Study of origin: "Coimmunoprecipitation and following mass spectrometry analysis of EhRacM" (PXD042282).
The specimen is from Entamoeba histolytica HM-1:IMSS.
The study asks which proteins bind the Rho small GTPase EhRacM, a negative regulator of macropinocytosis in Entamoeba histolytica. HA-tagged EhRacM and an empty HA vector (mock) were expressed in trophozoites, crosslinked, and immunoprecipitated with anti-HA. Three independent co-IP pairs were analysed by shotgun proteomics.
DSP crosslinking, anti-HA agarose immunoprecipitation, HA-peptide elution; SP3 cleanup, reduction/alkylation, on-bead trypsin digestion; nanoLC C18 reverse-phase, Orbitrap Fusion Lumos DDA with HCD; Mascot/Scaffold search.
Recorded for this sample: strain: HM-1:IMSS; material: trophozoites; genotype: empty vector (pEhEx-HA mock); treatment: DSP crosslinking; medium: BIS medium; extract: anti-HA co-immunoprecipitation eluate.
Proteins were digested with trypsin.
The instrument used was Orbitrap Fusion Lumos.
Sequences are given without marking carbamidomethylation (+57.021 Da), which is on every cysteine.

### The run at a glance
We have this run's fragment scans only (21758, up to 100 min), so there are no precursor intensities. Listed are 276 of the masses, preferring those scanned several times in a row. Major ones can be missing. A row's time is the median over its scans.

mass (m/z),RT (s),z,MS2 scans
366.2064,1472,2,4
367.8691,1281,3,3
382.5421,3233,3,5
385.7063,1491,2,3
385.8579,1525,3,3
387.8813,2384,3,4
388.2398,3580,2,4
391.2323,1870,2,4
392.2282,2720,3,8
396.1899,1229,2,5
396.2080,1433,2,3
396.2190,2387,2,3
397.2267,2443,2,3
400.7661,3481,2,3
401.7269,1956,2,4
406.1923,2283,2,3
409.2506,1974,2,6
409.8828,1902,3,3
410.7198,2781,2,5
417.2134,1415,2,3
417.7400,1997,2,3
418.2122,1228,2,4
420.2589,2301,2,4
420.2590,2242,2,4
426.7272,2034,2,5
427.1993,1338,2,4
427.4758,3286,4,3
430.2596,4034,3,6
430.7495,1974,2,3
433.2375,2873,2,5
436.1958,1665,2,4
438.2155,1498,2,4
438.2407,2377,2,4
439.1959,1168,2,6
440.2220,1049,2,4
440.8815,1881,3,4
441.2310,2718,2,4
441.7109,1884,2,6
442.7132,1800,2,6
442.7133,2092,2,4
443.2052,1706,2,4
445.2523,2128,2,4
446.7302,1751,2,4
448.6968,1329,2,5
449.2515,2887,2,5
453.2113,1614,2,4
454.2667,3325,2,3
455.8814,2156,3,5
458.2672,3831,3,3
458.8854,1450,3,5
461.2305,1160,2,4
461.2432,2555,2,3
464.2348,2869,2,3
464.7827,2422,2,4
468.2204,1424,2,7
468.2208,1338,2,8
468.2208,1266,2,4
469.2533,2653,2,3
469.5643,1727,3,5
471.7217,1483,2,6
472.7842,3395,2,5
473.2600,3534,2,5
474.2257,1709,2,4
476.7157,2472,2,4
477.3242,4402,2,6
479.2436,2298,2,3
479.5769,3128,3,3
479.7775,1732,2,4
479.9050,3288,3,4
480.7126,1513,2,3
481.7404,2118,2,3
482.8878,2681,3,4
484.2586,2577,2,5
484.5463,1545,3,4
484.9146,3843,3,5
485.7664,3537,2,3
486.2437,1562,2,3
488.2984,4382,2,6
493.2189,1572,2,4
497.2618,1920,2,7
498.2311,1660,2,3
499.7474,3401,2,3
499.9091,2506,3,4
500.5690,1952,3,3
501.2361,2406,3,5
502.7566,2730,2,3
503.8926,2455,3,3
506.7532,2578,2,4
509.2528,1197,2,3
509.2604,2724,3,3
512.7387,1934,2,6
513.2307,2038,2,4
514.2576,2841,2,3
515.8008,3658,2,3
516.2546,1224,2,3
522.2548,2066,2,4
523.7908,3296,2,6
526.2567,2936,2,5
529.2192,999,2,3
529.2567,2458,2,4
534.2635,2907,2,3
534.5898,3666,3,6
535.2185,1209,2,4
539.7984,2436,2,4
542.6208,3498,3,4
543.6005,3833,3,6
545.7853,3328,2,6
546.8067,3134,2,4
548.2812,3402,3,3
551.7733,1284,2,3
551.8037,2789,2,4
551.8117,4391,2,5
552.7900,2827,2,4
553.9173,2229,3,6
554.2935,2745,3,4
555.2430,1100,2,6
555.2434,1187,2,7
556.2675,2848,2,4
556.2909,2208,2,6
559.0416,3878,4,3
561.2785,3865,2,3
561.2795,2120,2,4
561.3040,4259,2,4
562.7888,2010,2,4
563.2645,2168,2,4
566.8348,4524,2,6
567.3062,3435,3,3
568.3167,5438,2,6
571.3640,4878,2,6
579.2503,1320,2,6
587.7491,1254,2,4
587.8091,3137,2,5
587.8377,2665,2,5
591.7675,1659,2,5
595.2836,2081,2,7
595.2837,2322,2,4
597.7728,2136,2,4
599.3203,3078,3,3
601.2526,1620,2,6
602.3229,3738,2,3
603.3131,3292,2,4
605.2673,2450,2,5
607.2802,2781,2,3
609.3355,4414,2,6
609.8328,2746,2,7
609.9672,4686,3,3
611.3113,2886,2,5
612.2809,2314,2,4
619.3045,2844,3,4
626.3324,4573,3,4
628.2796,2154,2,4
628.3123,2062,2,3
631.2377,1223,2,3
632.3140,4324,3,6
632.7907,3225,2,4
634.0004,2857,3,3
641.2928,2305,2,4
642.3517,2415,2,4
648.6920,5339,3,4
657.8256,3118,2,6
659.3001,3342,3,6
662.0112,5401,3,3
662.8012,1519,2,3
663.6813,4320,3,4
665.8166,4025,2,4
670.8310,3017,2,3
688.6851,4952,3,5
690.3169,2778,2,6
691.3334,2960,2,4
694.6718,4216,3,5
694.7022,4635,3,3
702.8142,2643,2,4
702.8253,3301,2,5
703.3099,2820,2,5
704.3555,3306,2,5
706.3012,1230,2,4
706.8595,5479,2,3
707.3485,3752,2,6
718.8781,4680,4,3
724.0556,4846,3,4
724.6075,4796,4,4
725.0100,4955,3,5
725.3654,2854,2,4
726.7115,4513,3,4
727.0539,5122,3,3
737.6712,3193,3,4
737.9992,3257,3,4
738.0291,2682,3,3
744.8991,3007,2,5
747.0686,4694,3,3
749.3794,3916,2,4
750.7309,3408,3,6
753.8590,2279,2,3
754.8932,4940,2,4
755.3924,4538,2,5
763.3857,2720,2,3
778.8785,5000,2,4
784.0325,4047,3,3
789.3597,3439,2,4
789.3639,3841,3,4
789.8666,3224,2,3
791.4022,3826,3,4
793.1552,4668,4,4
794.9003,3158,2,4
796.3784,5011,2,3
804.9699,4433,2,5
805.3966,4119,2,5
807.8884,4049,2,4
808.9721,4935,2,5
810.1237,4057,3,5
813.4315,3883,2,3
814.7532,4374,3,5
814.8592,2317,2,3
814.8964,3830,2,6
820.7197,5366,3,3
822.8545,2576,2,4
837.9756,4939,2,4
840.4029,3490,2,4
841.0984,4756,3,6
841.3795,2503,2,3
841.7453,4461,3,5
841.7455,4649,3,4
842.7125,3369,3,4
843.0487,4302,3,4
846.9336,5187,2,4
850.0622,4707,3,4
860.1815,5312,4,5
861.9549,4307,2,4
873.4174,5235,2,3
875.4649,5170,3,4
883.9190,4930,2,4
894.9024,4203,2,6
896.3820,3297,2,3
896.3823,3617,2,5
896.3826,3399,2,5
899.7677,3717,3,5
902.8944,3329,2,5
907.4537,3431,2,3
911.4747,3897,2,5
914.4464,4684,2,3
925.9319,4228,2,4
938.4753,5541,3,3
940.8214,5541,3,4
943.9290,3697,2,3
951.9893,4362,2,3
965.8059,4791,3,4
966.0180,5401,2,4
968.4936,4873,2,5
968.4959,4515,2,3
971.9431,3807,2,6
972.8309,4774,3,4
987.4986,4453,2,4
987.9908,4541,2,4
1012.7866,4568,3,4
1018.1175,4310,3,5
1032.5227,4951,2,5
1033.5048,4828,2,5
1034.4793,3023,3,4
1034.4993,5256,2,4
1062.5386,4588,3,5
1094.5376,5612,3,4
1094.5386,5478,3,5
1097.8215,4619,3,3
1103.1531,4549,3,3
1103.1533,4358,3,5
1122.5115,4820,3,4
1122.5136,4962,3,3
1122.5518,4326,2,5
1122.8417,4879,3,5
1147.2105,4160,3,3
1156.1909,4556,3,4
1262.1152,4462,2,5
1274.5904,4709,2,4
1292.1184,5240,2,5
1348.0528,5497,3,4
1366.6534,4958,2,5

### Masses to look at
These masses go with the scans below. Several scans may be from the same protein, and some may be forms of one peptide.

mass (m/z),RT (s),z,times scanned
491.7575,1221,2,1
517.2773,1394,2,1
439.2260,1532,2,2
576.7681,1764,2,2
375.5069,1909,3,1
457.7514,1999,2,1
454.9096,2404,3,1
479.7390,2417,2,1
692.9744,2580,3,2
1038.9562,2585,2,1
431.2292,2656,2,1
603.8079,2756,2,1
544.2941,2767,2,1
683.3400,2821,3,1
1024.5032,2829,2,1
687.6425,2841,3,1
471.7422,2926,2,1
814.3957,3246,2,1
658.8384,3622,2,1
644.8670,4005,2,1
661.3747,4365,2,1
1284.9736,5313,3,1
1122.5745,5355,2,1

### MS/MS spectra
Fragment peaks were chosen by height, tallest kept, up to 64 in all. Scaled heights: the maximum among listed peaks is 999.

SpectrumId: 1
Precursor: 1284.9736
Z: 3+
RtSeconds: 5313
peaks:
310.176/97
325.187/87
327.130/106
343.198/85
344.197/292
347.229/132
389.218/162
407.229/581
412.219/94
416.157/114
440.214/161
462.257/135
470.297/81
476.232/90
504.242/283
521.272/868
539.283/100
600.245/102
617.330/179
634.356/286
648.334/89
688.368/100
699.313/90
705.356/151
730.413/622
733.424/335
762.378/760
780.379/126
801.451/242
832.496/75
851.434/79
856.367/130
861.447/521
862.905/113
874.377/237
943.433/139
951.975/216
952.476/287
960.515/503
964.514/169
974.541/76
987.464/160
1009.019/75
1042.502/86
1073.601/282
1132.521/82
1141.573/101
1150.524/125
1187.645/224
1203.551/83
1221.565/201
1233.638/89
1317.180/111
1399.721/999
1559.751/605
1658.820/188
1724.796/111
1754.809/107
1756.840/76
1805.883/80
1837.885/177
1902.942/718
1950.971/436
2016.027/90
Putative IDs:
1. LGATSEGEEIYAPYKDILPFVCPDNIVVGGWDISK	0.99
From: Inositol-3-phosphate synthase (EHI_070720, C4M5S9)
Peak assignments:
325.19: b4-H2O
327.13: internal PDN
343.20: b4
344.20: internal PFV
347.23: y3
389.22: internal PYK
412.22: b5-H2O
416.16: internal GGWD
440.21: internal PDNI
462.26: y4
470.30: internal KDIL
504.24: internal PYKD
539.28: internal PDNIV
617.33: internal PYKDI
648.33: y5
705.36: y6
730.41: internal PYKDIL
762.38: y7
780.38: y14²⁺
856.37: b9-H2O
861.45: y8
862.91: b16²⁺
874.38: b9
951.98: y17²⁺
952.48: y17²⁺ M+1
960.52: y9
987.46: b10
1073.60: y10
1132.52: b11-H2O
1150.52: b11
1187.65: y11
1203.55: b12-H2O
1221.57: b12
1399.72: y13
1559.75: y14
1658.82: y15
1724.80: b16
1805.88: y16
1837.89: b17
1902.94: y17
1950.97: b18
2016.03: y18

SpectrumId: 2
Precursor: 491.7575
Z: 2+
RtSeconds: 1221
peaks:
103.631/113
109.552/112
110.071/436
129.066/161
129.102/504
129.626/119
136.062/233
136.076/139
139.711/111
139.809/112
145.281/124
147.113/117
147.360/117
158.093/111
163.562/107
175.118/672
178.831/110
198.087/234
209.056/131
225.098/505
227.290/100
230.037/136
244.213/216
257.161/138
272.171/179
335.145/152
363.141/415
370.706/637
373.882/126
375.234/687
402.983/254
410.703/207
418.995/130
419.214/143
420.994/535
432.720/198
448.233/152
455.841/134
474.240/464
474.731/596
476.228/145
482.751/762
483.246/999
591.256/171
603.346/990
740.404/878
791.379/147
Putative IDs:
1. QNHLDTVR	0.95
From: Inositol-3-phosphate synthase (EHI_070720, C4M5S9)
Peak assignments:
110.07: imm. H
158.09: y1-NH3
175.12: y1
225.10: b2-H2O
257.16: y2-NH3
363.14: b3-NH3
370.71: y6²⁺
375.23: y3
419.21: y7-NH3²⁺
476.23: b4-NH3
482.75: precursor-H2O²⁺
483.25: precursor-NH3²⁺
591.26: b5-NH3
603.35: y5
740.40: y6

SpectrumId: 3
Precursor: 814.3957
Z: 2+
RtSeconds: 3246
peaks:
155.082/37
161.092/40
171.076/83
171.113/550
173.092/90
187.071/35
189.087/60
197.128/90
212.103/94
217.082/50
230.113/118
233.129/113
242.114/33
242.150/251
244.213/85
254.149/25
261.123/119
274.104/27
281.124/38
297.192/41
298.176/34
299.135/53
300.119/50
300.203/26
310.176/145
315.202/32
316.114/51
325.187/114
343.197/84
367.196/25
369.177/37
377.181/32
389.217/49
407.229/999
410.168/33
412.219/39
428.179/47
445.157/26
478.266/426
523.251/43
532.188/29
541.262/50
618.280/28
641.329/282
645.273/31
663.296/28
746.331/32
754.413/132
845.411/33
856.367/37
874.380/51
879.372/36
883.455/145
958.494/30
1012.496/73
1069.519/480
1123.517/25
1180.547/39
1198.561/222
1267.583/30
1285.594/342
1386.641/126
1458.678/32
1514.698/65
Putative IDs:
1. LGATSEGEEIYAPYK	0.99
From: Inositol-3-phosphate synthase (EHI_070720, C4M5S9)
Peak assignments:
155.08: internal AT-H2O
161.09: internal TS-CO
171.08: internal TS-H2O
171.11: b2
173.09: internal AT
187.07: internal EG
189.09: internal TS
212.10: internal GAT-H2O
217.08: internal SE
230.11: internal GAT
233.13: internal PY-CO
242.15: b3
261.12: internal PY
274.10: internal SEG
310.18: y2
315.20: a4
316.11: internal EGE
325.19: b4-H2O
343.20: b4
389.22: y3-H2O
407.23: y3
412.22: b5-H2O
445.16: internal EGEE
478.27: y4
541.26: b6-H2O
641.33: y5
754.41: y6
856.37: b9-H2O
874.38: b9
883.46: y7
1012.50: y8
1069.52: y9
1180.55: y10-H2O
1198.56: y10
1267.58: y11-H2O
1285.59: y11
1386.64: y12
1514.70: y14

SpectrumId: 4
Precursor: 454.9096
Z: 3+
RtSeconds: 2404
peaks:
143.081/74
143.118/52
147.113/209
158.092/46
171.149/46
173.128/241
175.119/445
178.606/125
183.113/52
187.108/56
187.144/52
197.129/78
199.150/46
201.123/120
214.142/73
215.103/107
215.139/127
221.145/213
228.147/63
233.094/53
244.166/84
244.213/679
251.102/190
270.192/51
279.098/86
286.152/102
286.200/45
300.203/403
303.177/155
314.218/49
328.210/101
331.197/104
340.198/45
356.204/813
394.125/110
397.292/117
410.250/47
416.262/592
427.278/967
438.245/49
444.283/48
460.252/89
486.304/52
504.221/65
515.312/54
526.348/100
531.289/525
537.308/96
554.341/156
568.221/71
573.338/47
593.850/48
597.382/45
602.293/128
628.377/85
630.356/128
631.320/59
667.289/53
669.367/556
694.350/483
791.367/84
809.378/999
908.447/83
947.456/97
Putative IDs:
1. RAQVVDYDLQR	0.99
From: Inositol-3-phosphate synthase (EHI_070720, C4M5S9)
Peak assignments:
158.09: y1-NH3
175.12: y1
178.61: b3²⁺
187.11: internal VD-CO
215.10: internal VD
228.15: b2
251.10: internal DY-CO
279.10: internal DY
286.15: y2-NH3
303.18: y2
328.21: a3
356.20: b3
394.13: internal DYD
416.26: y3
438.25: b4-NH3
526.35: a5
531.29: y4
554.34: b5
669.37: b6
694.35: y5
791.37: y6-H2O
809.38: y6
908.45: y7
947.46: b8

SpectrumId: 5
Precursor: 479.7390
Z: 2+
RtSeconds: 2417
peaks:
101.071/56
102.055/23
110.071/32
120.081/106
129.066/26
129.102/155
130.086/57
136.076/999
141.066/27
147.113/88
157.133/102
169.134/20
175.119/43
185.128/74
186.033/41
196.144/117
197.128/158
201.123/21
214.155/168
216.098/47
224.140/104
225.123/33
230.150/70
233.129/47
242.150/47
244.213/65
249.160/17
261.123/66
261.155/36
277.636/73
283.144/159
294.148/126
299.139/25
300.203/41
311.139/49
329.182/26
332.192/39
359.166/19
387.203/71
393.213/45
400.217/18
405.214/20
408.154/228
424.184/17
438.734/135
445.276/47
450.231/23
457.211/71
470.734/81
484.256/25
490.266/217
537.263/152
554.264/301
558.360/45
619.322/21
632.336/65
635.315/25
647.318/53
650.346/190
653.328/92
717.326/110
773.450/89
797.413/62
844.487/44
Putative IDs:
1. QLYPYM[+15.9949]K	0.99
From: Inositol-3-phosphate synthase (EHI_070720, C4M5S9)
Peak assignments:
101.07: a1
129.10: y1-H2O
130.09: y1-NH3
136.08: imm. Y
147.11: y1
214.16: a2
224.14: b2-H2O
225.12: b2-NH3
230.15: y2-CH4SO
233.13: internal YP-CO
242.15: b2
261.12: internal YP
277.64: y4²⁺
294.15: y2
359.17: y5²⁺
387.20: b3-H2O
393.21: y3-CH4SO
405.21: b3
424.18: internal YPY
457.21: y3
470.73: precursor-H2O²⁺
484.26: b4-H2O
490.27: y4-CH4SO
554.26: y4
647.32: b5-H2O
653.33: y5-CH4SO
717.33: y5

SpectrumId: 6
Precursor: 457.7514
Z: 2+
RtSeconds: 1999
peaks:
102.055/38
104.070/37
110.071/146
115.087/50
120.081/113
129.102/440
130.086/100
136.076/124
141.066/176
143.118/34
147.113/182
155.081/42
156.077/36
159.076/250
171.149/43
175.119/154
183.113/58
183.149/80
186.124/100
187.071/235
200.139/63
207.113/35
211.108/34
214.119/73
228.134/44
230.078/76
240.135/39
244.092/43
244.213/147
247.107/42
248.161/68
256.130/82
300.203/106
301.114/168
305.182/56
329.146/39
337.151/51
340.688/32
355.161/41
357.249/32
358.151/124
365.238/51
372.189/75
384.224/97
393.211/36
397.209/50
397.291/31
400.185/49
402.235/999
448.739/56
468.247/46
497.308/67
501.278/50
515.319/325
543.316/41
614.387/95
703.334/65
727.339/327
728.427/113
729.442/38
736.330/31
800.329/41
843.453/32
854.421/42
Putative IDs:
1. ADNVIPGTK	0.99
From: Inositol-3-phosphate synthase (EHI_070720, C4M5S9)
Peak assignments:
129.10: y1-H2O
130.09: y1-NH3
147.11: y1
155.08: internal PG
159.08: a2
186.12: internal NV-CO
187.07: b2
214.12: internal NV
230.08: internal DN
248.16: y2
256.13: internal PGT
301.11: b3
305.18: y3
329.15: internal DNV
372.19: a4
384.22: y4-H2O
400.19: b4
402.24: y4
497.31: y5-H2O
515.32: y5
614.39: y6
728.43: y7
843.45: y8

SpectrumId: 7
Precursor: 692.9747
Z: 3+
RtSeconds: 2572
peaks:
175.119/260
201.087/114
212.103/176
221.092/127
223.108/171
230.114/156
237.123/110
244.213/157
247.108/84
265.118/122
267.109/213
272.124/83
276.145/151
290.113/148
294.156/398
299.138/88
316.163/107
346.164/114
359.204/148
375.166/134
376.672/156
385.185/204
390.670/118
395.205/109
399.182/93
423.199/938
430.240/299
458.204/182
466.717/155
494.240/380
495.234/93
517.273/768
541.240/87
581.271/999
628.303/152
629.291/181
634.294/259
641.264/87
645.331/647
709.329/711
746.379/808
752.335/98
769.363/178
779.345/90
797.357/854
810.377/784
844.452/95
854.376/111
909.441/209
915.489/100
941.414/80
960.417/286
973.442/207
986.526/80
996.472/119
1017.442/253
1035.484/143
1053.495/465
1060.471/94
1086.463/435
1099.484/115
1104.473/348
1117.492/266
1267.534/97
Putative IDs:
1. GVHEPNYYGSYTQSATM[+15.9949]R	0.99
From: Inositol-3-phosphate synthase (EHI_070720, C4M5S9)
Peak assignments:
175.12: y1
212.10: b4²⁺
221.09: internal YG
230.11: internal TQ
237.12: internal YT-CO
247.11: internal YT-H2O
265.12: internal YT
267.11: internal HE
276.15: b3-H2O
294.16: b3
346.16: y6-H2O²⁺
359.20: y3-CH4SO
375.17: internal PNY
390.67: b7-NH3²⁺
395.21: a4
399.18: b7²⁺
423.20: b4
430.24: y4-CH4SO
494.24: y4
517.27: y5-CH4SO
581.27: y5
634.29: b6
645.33: y6-CH4SO
709.33: y6
746.38: y7-CH4SO
769.36: a7
797.36: b7
810.38: y7
909.44: y8-CH4SO
960.42: b8
973.44: y8
996.47: y9-CH4SO
1017.44: b9
1053.50: y10-CH4SO
1060.47: y9
1086.46: b10-H2O
1099.48: y10-H2O
1104.47: b10
1117.49: y10
1267.53: b11
Apparently also in the isolation window: AEAEAALQAANEAK [z=2] - b2 201.09, b3 272.12, y8 844.45, y9 915.49, y10 986.53

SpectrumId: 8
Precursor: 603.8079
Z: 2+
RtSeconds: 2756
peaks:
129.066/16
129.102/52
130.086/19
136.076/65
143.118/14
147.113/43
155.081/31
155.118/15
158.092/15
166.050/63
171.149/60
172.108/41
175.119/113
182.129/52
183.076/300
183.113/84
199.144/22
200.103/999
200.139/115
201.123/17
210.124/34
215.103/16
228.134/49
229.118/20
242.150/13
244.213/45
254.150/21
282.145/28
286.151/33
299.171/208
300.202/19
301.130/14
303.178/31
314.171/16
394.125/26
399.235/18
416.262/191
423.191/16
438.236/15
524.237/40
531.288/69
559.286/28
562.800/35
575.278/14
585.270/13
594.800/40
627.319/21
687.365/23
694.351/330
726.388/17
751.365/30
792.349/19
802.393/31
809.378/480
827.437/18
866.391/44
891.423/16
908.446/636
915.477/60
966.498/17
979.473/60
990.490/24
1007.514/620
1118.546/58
Compared with scan 4, the neutral mass is about 156.11 Da lighter. Shared peaks include that scan's y1, y2, y3, y4, y5, y6 and y7. Shifted by that mass: that scan's b3 to 200.10 (b2 here).
Putative IDs:
1. AQVVDYDLQR	0.99
From: Inositol-3-phosphate synthase (EHI_070720, C4M5S9)
Peak assignments:
136.08: imm. Y
158.09: y1-NH3
171.15: internal VV-CO
172.11: a2
175.12: y1
183.08: b2-NH3
199.14: internal VV
200.10: b2
200.14: internal QV-CO
201.12: internal DL-CO
215.10: internal VD
228.13: internal QV
229.12: internal DL
242.15: internal LQ
282.15: b3-NH3
286.15: y2-NH3
299.17: b3
303.18: y2
314.17: internal VVD
394.13: internal DYD
399.24: y3-NH3
416.26: y3
531.29: y4
559.29: y9-H2O²⁺
594.80: precursor-H2O²⁺
694.35: y5
792.35: y6-NH3
809.38: y6
891.42: y7-NH3
908.45: y7
990.49: y8-NH3
1007.51: y8
1118.55: y9-NH3

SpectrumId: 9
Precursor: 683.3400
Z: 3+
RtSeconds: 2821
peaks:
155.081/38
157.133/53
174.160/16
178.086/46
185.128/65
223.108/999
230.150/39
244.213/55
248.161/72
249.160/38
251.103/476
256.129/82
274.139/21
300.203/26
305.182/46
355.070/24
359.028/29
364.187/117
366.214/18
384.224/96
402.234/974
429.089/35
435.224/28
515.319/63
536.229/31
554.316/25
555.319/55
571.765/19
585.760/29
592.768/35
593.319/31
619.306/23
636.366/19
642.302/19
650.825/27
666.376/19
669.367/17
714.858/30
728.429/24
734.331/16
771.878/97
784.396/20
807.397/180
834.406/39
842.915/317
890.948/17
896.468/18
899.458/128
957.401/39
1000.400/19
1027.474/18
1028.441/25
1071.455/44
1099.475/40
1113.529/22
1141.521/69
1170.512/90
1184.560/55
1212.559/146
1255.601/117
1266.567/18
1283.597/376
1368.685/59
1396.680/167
Relative to scan 6, this peptide measures about 1133.51 Da heavier. Shared peaks include that scan's y2, y3, y4, y5 and y7.
Putative IDs:
1. SYIAANQDDRADNVIPGTK	0.99
From: Inositol-3-phosphate synthase (EHI_070720, C4M5S9)
Peak assignments:
155.08: internal PG
157.13: internal IA-CO
185.13: internal IA
223.11: a2
230.15: y2-H2O
248.16: y2
249.16: y5-H2O²⁺
251.10: b2
256.13: internal PGT
305.18: y3
364.19: b3
384.22: y4-H2O
402.23: y4
435.22: b4
515.32: y5
593.32: y11²⁺
650.83: y12²⁺
714.86: y13²⁺
728.43: y7
771.88: y14²⁺
807.40: y15²⁺
834.41: y16-NH3²⁺
842.92: y16²⁺
890.95: y17-NH3²⁺
899.46: y17²⁺

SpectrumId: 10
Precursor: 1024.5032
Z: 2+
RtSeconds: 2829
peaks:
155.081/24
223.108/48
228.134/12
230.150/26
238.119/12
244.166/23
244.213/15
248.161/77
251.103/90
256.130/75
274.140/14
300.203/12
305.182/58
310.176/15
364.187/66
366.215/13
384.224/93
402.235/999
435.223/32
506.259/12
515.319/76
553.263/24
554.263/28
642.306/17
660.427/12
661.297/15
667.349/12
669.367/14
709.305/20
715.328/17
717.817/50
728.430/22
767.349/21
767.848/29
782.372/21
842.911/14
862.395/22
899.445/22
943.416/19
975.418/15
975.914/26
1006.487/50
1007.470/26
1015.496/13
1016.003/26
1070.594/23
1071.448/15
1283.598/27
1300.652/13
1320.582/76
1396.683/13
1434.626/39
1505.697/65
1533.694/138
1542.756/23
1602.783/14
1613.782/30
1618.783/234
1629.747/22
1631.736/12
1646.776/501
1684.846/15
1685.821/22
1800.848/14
Same neutral mass as scan 9, at another charge and at about the same time. Recurring here: scan 9's b3, b4, y2, y3, y4, y5, y7 and y16²⁺.
Putative IDs:
1. SYIAANQDDRADNVIPGTK	0.99
From: Inositol-3-phosphate synthase (EHI_070720, C4M5S9)
Peak assignments:
155.08: internal PG
223.11: a2
230.15: y2-H2O
238.12: internal PGT-H2O
248.16: y2
251.10: b2
256.13: internal PGT
305.18: y3
364.19: b3
384.22: y4-H2O
402.24: y4
435.22: b4
506.26: b5
515.32: y5
709.31: b13-NH3²⁺
717.82: b13²⁺
728.43: y7
767.35: b14²⁺
767.85: b14²⁺ M+1
842.91: y16²⁺
1015.50: precursor-H2O²⁺
1016.00: precursor-H2O²⁺ M+1
1070.59: y10
1300.65: y12
1320.58: b12
1434.63: b13
1505.70: a14
1533.69: b14
1542.76: y14
1613.78: y15
1618.78: a15
1629.75: b15-NH3
1646.78: b15
1800.85: b17

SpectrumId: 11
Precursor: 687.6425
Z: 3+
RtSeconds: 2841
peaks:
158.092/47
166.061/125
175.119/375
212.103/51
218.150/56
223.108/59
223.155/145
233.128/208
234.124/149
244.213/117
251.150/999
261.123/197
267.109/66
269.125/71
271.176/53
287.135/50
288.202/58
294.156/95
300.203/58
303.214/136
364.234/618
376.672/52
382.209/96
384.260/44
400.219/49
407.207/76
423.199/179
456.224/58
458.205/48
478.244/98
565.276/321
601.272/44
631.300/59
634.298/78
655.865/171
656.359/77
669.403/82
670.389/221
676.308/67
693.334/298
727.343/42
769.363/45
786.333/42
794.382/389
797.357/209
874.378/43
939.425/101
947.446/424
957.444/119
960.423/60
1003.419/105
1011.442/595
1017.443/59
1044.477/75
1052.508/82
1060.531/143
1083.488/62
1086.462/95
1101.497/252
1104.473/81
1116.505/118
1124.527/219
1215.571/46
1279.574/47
Relative to scan 7, the neutral mass is about 16.00 Da lighter. The peaks in common include that scan's b4, b4²⁺, b6, b7, b8, b9, b10 and y1. Shifted by that mass: that scan's y4 to 478.24, y5 to 565.28, y6 to 693.33, y7 to 794.38, y8 to 957.44.
Putative IDs:
1. GVHEPNYYGSYTQSATMR	0.99
From: Inositol-3-phosphate synthase (EHI_070720, C4M5S9)
Peak assignments:
158.09: y1-NH3
175.12: y1
212.10: b4²⁺
269.13: internal QSA-H2O
287.14: internal QSA
294.16: b3
407.21: y3
423.20: b4
478.24: y4
565.28: y5
634.30: b6
676.31: y6-NH3
693.33: y6
769.36: a7
794.38: y7
797.36: b7
957.44: y8
960.42: b8
1017.44: b9
1044.48: y9
1083.49: y10-H2O
1086.46: b10-H2O
1101.50: y10
1104.47: b10

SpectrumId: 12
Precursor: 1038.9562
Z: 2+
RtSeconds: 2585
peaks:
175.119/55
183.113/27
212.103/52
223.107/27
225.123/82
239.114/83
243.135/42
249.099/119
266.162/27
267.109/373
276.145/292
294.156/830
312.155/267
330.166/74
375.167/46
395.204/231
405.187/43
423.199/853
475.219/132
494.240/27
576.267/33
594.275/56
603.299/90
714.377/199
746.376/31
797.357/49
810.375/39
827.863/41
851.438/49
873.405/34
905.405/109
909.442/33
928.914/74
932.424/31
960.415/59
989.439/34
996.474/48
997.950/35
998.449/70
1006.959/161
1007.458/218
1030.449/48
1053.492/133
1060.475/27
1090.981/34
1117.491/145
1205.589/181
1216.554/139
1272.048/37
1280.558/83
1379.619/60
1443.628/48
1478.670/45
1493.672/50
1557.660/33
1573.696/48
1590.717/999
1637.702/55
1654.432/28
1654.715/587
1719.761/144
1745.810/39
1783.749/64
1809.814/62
Same neutral mass as scan 7, at another charge and at about the same time. The peaks in common include that scan's b4, b7, b8, y1, y4, y7, y9 and y10.
Putative IDs:
1. GVHEPNYYGSYTQSATM[+15.9949]R	0.99
From: Inositol-3-phosphate synthase (EHI_070720, C4M5S9)
Peak assignments:
175.12: y1
212.10: internal PN
239.11: internal HE-CO
249.10: internal HE-H2O
266.16: a3
267.11: internal HE
276.15: b3-H2O
294.16: b3
375.17: internal PNY
395.20: a4
405.19: b4-H2O
423.20: b4
494.24: y4
746.38: y7-CH4SO
797.36: b7
810.38: y7
827.86: b15²⁺
909.44: y8-CH4SO
932.42: a8
960.42: b8
996.47: y9-CH4SO
1006.96: precursor-CH4SO²⁺
1007.46: precursor-CH4SO²⁺ M+1
1030.45: precursor-NH3²⁺
1053.49: y10-CH4SO
1060.48: y9
1117.49: y10
1216.55: y11-CH4SO
1280.56: y11
1379.62: y12-CH4SO
1443.63: y12
1493.67: y13-CH4SO
1557.66: y13
1590.72: y14-CH4SO
1637.70: b15-NH3
1654.72: b15
1719.76: y15-CH4SO
1783.75: y15

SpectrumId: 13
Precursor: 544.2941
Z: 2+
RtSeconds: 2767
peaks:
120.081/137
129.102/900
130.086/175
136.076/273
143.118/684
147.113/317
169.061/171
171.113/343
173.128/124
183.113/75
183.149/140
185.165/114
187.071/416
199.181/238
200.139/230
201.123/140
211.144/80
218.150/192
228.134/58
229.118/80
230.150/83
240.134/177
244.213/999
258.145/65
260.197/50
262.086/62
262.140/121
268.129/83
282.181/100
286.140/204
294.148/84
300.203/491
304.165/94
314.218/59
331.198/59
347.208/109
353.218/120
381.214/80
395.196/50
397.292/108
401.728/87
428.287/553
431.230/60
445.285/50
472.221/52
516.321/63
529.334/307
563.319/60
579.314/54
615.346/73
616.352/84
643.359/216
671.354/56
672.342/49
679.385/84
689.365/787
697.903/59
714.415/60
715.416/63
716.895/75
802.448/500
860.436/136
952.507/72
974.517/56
Putative IDs:
1. EGVICTPIAK	0.99
From: Inositol-3-phosphate synthase (EHI_070720, C4M5S9)
Peak assignments:
129.10: y1-H2O
130.09: y1-NH3
147.11: y1
169.06: b2-H2O
187.07: b2
200.14: y2-H2O
201.12: y2-NH3
218.15: y2
258.15: a3
268.13: b3-H2O
282.18: internal PIA
286.14: b3
381.21: b4-H2O
401.73: y7²⁺
428.29: y4
472.22: internal ICTP
529.33: y5
671.35: y6-H2O
672.34: y6-NH3
689.37: y6
802.45: y7

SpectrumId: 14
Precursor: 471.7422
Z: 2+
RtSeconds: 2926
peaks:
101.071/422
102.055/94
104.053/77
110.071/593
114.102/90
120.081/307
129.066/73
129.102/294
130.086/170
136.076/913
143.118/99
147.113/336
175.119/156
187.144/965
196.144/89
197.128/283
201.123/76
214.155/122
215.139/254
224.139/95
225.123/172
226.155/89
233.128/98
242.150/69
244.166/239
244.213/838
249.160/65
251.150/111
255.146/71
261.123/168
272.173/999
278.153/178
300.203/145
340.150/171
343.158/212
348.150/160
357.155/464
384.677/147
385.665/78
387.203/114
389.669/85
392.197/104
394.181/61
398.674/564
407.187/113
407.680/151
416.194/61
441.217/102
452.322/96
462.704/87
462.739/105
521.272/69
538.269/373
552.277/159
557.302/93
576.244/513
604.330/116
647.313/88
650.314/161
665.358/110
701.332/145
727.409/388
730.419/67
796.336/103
Relative to scan 5, the neutral mass is about 15.99 Da lighter. The peaks in common include that scan's b2 and y1. Shifted by that mass: that scan's y2 to 278.15, y3 to 441.22, y4 to 538.27, y5 to 701.33.
Putative IDs:
1. QLYPYMK	0.99
From: Inositol-3-phosphate synthase (EHI_070720, C4M5S9)
Peak assignments:
101.07: a1
104.05: imm. M
129.10: y1-H2O
130.09: y1-NH3
136.08: imm. Y
147.11: y1
214.16: a2
224.14: b2-H2O
225.12: b2-NH3
242.15: b2
261.12: y2-NH3
278.15: y2
387.20: b3-H2O
441.22: y3
462.74: precursor-H2O²⁺
538.27: y4
647.31: b5-H2O
701.33: y5

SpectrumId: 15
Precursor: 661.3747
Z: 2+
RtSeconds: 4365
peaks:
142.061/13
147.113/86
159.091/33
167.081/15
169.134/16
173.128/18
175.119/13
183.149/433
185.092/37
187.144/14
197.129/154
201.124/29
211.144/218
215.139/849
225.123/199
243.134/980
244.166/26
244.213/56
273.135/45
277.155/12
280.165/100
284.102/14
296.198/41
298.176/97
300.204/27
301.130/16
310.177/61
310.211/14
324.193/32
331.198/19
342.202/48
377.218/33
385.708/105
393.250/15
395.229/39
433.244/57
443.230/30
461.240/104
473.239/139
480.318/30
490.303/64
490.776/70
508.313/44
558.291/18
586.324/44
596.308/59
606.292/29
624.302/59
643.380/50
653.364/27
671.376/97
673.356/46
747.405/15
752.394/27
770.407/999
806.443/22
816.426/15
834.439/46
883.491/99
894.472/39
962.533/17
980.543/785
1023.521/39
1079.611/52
Putative IDs:
1. ELVPLPSIYYK	0.99
From: Inositol-3-phosphate synthase (EHI_070720, C4M5S9)
Peak assignments:
147.11: y1
167.08: internal PS-H2O
169.13: internal VP-CO
173.13: internal SI-CO
183.15: internal PL-CO
185.09: internal PS
197.13: internal VP
201.12: internal SI
211.14: internal PL
215.14: a2
225.12: b2-H2O
243.13: b2
277.16: internal IY
280.17: internal LPS-H2O
298.18: internal LPS
310.18: y2
310.21: internal LVP
324.19: b3-H2O
342.20: b3
385.71: y6²⁺
395.23: internal PLPS
433.24: y7-H2O²⁺
461.24: internal PSIY
473.24: y3
490.78: y8²⁺
508.31: internal PLPSI
586.32: y4
624.30: internal PSIYY
671.38: internal PLPSIY
673.36: y5
752.39: y6-H2O
770.41: y6
883.49: y7
962.53: y8-H2O
980.54: y8
1079.61: y9
Apparently also in the isolation window: NWEFAMTLSPK [z=2] - y2 244.17, b2 301.13, y3 331.20, y7 747.41, y8 894.47, y9 1023.52

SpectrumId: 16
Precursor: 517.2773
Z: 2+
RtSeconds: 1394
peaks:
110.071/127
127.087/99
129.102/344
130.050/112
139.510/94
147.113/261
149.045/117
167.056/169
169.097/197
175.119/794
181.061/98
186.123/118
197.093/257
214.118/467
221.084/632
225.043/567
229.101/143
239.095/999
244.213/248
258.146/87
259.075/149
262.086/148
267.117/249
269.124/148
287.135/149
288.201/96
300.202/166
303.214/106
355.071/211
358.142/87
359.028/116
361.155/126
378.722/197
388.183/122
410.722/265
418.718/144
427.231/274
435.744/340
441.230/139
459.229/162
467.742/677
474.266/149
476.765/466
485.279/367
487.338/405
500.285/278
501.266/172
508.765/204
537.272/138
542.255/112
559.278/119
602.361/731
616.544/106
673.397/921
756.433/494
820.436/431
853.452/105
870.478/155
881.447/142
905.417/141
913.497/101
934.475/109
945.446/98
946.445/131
Putative IDs:
1. VNM[+15.9949]ADALKR	0.99
From: Inositol-3-phosphate synthase (EHI_070720, C4M5S9)
Peak assignments:
175.12: y1
186.12: a2
197.09: b2-NH3
214.12: b2
303.21: y2
361.16: b3
378.72: y7-CH4SO²⁺
410.72: y7²⁺
435.74: y8-CH4SO²⁺
459.23: y8-NH3²⁺
467.74: y8²⁺
485.28: precursor-CH4SO²⁺
487.34: y4
508.77: precursor-NH3²⁺
602.36: y5
673.40: y6
756.43: y7-CH4SO
820.44: y7
870.48: y8-CH4SO
934.48: y8

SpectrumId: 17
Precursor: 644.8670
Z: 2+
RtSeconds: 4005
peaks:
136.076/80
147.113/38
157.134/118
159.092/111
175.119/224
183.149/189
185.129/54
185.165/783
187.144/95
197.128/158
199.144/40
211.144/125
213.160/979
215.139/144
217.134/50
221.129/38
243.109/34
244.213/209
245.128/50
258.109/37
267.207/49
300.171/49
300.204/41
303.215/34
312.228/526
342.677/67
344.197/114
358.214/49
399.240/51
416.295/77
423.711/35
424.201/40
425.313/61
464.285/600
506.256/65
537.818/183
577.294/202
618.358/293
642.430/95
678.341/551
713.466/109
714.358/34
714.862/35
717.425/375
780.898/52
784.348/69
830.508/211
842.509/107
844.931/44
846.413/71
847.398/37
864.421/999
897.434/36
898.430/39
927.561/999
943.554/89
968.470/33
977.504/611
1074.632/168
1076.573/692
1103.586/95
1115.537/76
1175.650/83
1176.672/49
Putative IDs:
1. IVVLWTATTER	0.99
From: Inositol-3-phosphate synthase (EHI_070720, C4M5S9)
Peak assignments:
159.09: imm. W
175.12: y1
185.17: a2
199.14: internal VV
213.16: b2
300.17: internal LW
312.23: b3
399.24: internal VLW
423.71: y7-H2O²⁺
424.20: y7-NH3²⁺
425.31: b4
506.26: y4
577.29: y5
678.34: y6
846.41: y7-H2O
847.40: y7-NH3
864.42: y7
977.50: y8
1076.57: y9
1175.65: y10
Apparently also in the isolation window: LTFPLVSDIKR [z=2] - b2 215.14, y2 303.22, y3 416.30, y5 618.36, y6 717.43, y7 830.51, y8 927.56, y9 1074.63

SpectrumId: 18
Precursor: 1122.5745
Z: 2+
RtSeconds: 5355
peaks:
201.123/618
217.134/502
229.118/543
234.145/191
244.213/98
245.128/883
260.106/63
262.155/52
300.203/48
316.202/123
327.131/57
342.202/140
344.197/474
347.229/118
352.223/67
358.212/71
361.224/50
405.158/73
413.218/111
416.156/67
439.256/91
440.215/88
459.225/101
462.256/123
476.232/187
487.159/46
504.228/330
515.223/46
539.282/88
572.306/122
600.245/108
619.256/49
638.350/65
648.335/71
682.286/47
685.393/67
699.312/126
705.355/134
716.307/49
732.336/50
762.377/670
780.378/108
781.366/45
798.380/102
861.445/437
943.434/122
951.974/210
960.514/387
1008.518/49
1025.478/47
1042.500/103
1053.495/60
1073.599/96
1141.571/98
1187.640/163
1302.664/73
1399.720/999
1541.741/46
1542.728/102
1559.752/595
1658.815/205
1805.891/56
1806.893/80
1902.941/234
Compared with scan 1, the neutral mass is about 1608.76 Da lighter. Shared peaks include scan 1's y11, y13, y14, y14²⁺, y15, y16, y17 and y17²⁺. Shifted by that mass: that scan's b17 to 229.12 (b2 here), b18 to 342.20 (b3 here).
Putative IDs:
1. DILPFVCPDNIVVGGWDISK	0.99
From: Inositol-3-phosphate synthase (EHI_070720, C4M5S9)
Peak assignments:
201.12: a2
217.13: internal PF-CO
229.12: b2
234.15: y2
245.13: internal PF
260.11: internal VC
327.13: internal PDN
342.20: b3
344.20: internal PFV
347.23: y3
358.21: internal LPF
416.16: internal GGWD
439.26: b4
440.22: internal PDNI
462.26: y4
487.16: internal CPDN
504.23: internal PFVC
539.28: internal PDNIV
638.35: internal PDNIVV
648.34: y5
685.39: b6
705.36: y6
716.31: internal PFVCPD
762.38: y7
780.38: y14²⁺
861.45: y8
951.97: y17²⁺
960.51: y9
1008.52: y18²⁺
1073.60: y10
1187.64: y11
1302.66: y12
1399.72: y13
1541.74: y14-H2O
1542.73: y14-NH3
1559.75: y14
1658.82: y15
1805.89: y16
1806.89: y16 M+1
1902.94: y17

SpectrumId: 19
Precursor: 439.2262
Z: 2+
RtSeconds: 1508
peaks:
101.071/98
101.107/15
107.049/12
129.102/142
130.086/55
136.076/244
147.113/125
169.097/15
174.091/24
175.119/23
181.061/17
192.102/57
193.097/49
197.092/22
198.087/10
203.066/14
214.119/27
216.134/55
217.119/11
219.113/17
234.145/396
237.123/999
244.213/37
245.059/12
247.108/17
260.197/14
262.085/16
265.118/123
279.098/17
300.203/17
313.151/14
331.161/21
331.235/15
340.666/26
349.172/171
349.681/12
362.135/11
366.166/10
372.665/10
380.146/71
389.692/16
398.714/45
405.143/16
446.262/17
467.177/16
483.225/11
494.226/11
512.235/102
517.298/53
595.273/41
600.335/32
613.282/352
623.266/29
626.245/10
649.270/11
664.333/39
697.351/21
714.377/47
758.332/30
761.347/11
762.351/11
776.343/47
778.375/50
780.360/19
Compared with scan 16, the neutral mass is about 156.10 Da lighter. Recurring here: scan 16's b2. Shifted by that mass: that scan's y2 to 147.11 (y1 here), y4 to 331.24 (y3 here), y5 to 446.26 (y4 here), y6 to 517.30 (y5 here), y7 to 664.33 (y6 here).
Putative IDs:
1. VNM[+15.9949]ADALK	0.90
From: Inositol-3-phosphate synthase (EHI_070720, C4M5S9)
Peak assignments:
101.11: imm. K
129.10: y1-H2O
130.09: y1-NH3
147.11: y1
197.09: b2-NH3
214.12: b2
260.20: y2
331.24: y3
389.69: y7²⁺
446.26: y4
517.30: y5
600.34: y6-CH4SO
664.33: y6
714.38: y7-CH4SO
761.35: y7-NH3
778.38: y7
Apparently also in the isolation window: TYTYDSK [z=2] - y2 234.15, b2 265.12, y3 349.17, b3 366.17, y4 512.24, y5 613.28, y6 776.34

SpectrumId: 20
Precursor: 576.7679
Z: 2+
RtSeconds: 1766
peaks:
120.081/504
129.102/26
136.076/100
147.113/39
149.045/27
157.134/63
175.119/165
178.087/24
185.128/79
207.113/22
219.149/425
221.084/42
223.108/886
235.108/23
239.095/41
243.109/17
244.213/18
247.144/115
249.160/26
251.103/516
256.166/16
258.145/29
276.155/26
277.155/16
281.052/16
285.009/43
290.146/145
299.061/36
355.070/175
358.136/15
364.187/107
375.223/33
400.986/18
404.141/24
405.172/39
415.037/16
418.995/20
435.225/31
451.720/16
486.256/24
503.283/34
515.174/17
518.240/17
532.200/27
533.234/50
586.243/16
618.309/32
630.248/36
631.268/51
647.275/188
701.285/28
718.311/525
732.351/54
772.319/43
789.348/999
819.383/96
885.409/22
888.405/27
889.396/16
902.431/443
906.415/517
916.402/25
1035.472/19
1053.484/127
Against scan 10, the neutral mass is about 895.47 Da lighter. The peaks in common include scan 10's b2, b3 and b4. Shifted by that mass: scan 10's y10 to 175.12 (y1 here), y12 to 405.17 (y3 here), y14 to 647.28 (y5 here), y15 to 718.31 (y6 here).
Putative IDs:
1. SYIAANQDDR	0.99
From: Inositol-3-phosphate synthase (EHI_070720, C4M5S9)
Peak assignments:
136.08: imm. Y
157.13: internal IA-CO
175.12: y1
185.13: internal IA
223.11: a2
243.11: internal NQ
249.16: internal YI-CO
251.10: b2
256.17: internal IAA
277.16: internal YI
290.15: y2
358.14: internal NQD
364.19: b3
405.17: y3
435.23: b4
451.72: y8²⁺
533.23: y4
630.25: y5-NH3
647.28: y5
701.29: y6-NH3
718.31: y6
772.32: y7-NH3
789.35: y7
885.41: y8-NH3
902.43: y8

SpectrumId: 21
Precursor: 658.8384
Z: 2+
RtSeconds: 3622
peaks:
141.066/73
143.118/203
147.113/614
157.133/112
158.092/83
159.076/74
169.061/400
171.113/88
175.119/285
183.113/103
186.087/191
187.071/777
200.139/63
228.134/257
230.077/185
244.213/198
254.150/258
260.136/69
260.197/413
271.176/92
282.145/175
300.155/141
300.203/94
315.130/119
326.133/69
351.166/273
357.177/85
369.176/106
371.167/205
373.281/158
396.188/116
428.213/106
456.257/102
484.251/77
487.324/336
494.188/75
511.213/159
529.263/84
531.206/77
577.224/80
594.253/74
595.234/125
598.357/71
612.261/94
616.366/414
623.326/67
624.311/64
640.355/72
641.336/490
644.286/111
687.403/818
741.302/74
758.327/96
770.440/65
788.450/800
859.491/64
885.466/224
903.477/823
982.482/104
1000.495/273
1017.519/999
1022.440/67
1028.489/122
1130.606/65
Putative IDs:
1. EGLNDTAENLLK	0.99
From: Inositol-3-phosphate synthase (EHI_070720, C4M5S9)
Peak assignments:
143.12: internal GL-CO
147.11: y1
159.08: a2
169.06: b2-H2O
171.11: internal GL
187.07: b2
200.14: internal LN-CO
228.13: internal LN
230.08: internal ND
260.20: y2
282.15: b3-H2O
300.16: b3
315.13: internal AEN
357.18: internal ENL
373.28: y3
396.19: b4-H2O
428.21: internal AENL
487.32: y4
511.21: b5-H2O
598.36: y5-H2O
612.26: b6-H2O
616.37: y5
687.40: y6
770.44: y7-H2O
788.45: y7
885.47: y8-H2O
903.48: y8
1000.50: y9-NH3
1017.52: y9
1130.61: y10

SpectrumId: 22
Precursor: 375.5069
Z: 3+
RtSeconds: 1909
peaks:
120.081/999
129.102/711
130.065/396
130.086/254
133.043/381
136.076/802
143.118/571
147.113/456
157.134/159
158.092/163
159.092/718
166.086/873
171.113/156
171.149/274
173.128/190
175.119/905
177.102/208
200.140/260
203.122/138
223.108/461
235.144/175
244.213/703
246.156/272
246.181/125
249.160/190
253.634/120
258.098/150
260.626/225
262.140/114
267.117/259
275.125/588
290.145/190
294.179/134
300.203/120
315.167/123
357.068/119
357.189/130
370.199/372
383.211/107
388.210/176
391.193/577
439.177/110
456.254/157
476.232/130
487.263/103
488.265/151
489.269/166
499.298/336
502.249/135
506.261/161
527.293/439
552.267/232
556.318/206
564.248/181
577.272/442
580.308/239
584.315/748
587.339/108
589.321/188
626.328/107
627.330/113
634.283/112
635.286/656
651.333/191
Putative IDs:
1. HHLCWTDR	0.99
From: Inositol-3-phosphate synthase (EHI_070720, C4M5S9)
Peak assignments:
133.04: imm. C(cam)
158.09: y1-NH3
159.09: imm. W
175.12: y1
275.13: b2
290.15: y2
370.20: b3-H2O
388.21: b3
391.19: y3
577.27: y4

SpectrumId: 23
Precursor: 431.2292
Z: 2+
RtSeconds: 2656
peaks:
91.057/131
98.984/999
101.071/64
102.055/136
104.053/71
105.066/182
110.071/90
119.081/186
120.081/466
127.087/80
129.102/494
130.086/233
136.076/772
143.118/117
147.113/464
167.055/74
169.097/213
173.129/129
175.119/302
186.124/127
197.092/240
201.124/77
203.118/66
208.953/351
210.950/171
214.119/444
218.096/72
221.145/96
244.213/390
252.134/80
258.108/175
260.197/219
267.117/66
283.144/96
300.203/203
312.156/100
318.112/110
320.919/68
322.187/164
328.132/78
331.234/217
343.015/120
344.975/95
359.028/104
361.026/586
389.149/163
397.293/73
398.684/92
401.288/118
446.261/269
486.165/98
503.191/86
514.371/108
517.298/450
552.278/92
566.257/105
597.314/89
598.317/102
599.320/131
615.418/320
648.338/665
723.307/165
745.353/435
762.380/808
Relative to scan 19, this peptide measures about 15.99 Da lighter. The peaks in common include scan 19's b2, y1, y2, y3, y4 and y5. Moved by the same mass: scan 19's y6 to 648.34, y7 to 762.38.
Putative IDs:
1. VNMADALK	0.99
From: Inositol-3-phosphate synthase (EHI_070720, C4M5S9)
Peak assignments:
104.05: imm. M
129.10: y1-H2O
130.09: y1-NH3
147.11: y1
186.12: a2
197.09: b2-NH3
214.12: b2
258.11: internal ADA
260.20: y2
318.11: internal MAD
328.13: b3-NH3
331.23: y3
389.15: internal MADA
446.26: y4
517.30: y5
648.34: y6
745.35: y7-NH3
762.38: y7

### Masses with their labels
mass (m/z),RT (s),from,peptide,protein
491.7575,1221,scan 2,QNHLDTVR,Inositol-3-phosphate synthase (C4M5S9)
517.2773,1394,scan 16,VNM[+15.9949]ADALKR,Inositol-3-phosphate synthase (C4M5S9)
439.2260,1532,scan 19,VNM[+15.9949]ADALK,Inositol-3-phosphate synthase (C4M5S9)
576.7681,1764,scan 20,SYIAANQDDR,Inositol-3-phosphate synthase (C4M5S9)
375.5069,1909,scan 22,HHLCWTDR,Inositol-3-phosphate synthase (C4M5S9)
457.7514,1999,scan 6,ADNVIPGTK,Inositol-3-phosphate synthase (C4M5S9)
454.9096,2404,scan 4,RAQVVDYDLQR,Inositol-3-phosphate synthase (C4M5S9)
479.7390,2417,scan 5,QLYPYM[+15.9949]K,Inositol-3-phosphate synthase (C4M5S9)
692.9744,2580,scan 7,GVHEPNYYGSYTQSATM[+15.9949]R,Inositol-3-phosphate synthase (C4M5S9)
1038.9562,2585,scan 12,GVHEPNYYGSYTQSATM[+15.9949]R,Inositol-3-phosphate synthase (C4M5S9)
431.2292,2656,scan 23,VNMADALK,Inositol-3-phosphate synthase (C4M5S9)
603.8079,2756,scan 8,AQVVDYDLQR,Inositol-3-phosphate synthase (C4M5S9)
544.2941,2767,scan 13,EGVICTPIAK,Inositol-3-phosphate synthase (C4M5S9)
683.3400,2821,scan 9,SYIAANQDDRADNVIPGTK,Inositol-3-phosphate synthase (C4M5S9)
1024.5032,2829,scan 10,SYIAANQDDRADNVIPGTK,Inositol-3-phosphate synthase (C4M5S9)
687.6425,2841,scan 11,GVHEPNYYGSYTQSATMR,Inositol-3-phosphate synthase (C4M5S9)
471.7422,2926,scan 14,QLYPYMK,Inositol-3-phosphate synthase (C4M5S9)
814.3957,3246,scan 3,LGATSEGEEIYAPYK,Inositol-3-phosphate synthase (C4M5S9)
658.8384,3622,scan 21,EGLNDTAENLLK,Inositol-3-phosphate synthase (C4M5S9)
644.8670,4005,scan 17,IVVLWTATTER,Inositol-3-phosphate synthase (C4M5S9)
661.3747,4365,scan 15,ELVPLPSIYYK,Inositol-3-phosphate synthase (C4M5S9)
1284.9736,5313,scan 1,LGATSEGEEIYAPYKDILPFVCPDNIVVGGWDISK,Inositol-3-phosphate synthase (C4M5S9)
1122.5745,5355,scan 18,DILPFVCPDNIVVGGWDISK,Inositol-3-phosphate synthase (C4M5S9)

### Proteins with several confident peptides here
- Scans 1, 2, 3, 4, 5, 6, 7, 8, 9, 10, 11, 12, 13, 14, 15, 16, 17, 18, 19, 20, 21, 22 and 23: 18 peptides of Inositol-3-phosphate synthase (EHI_070720, C4M5S9). These scans cover residues 33-42, 79-86, 88-204, 219-229 and 235-246 of its 508 residues.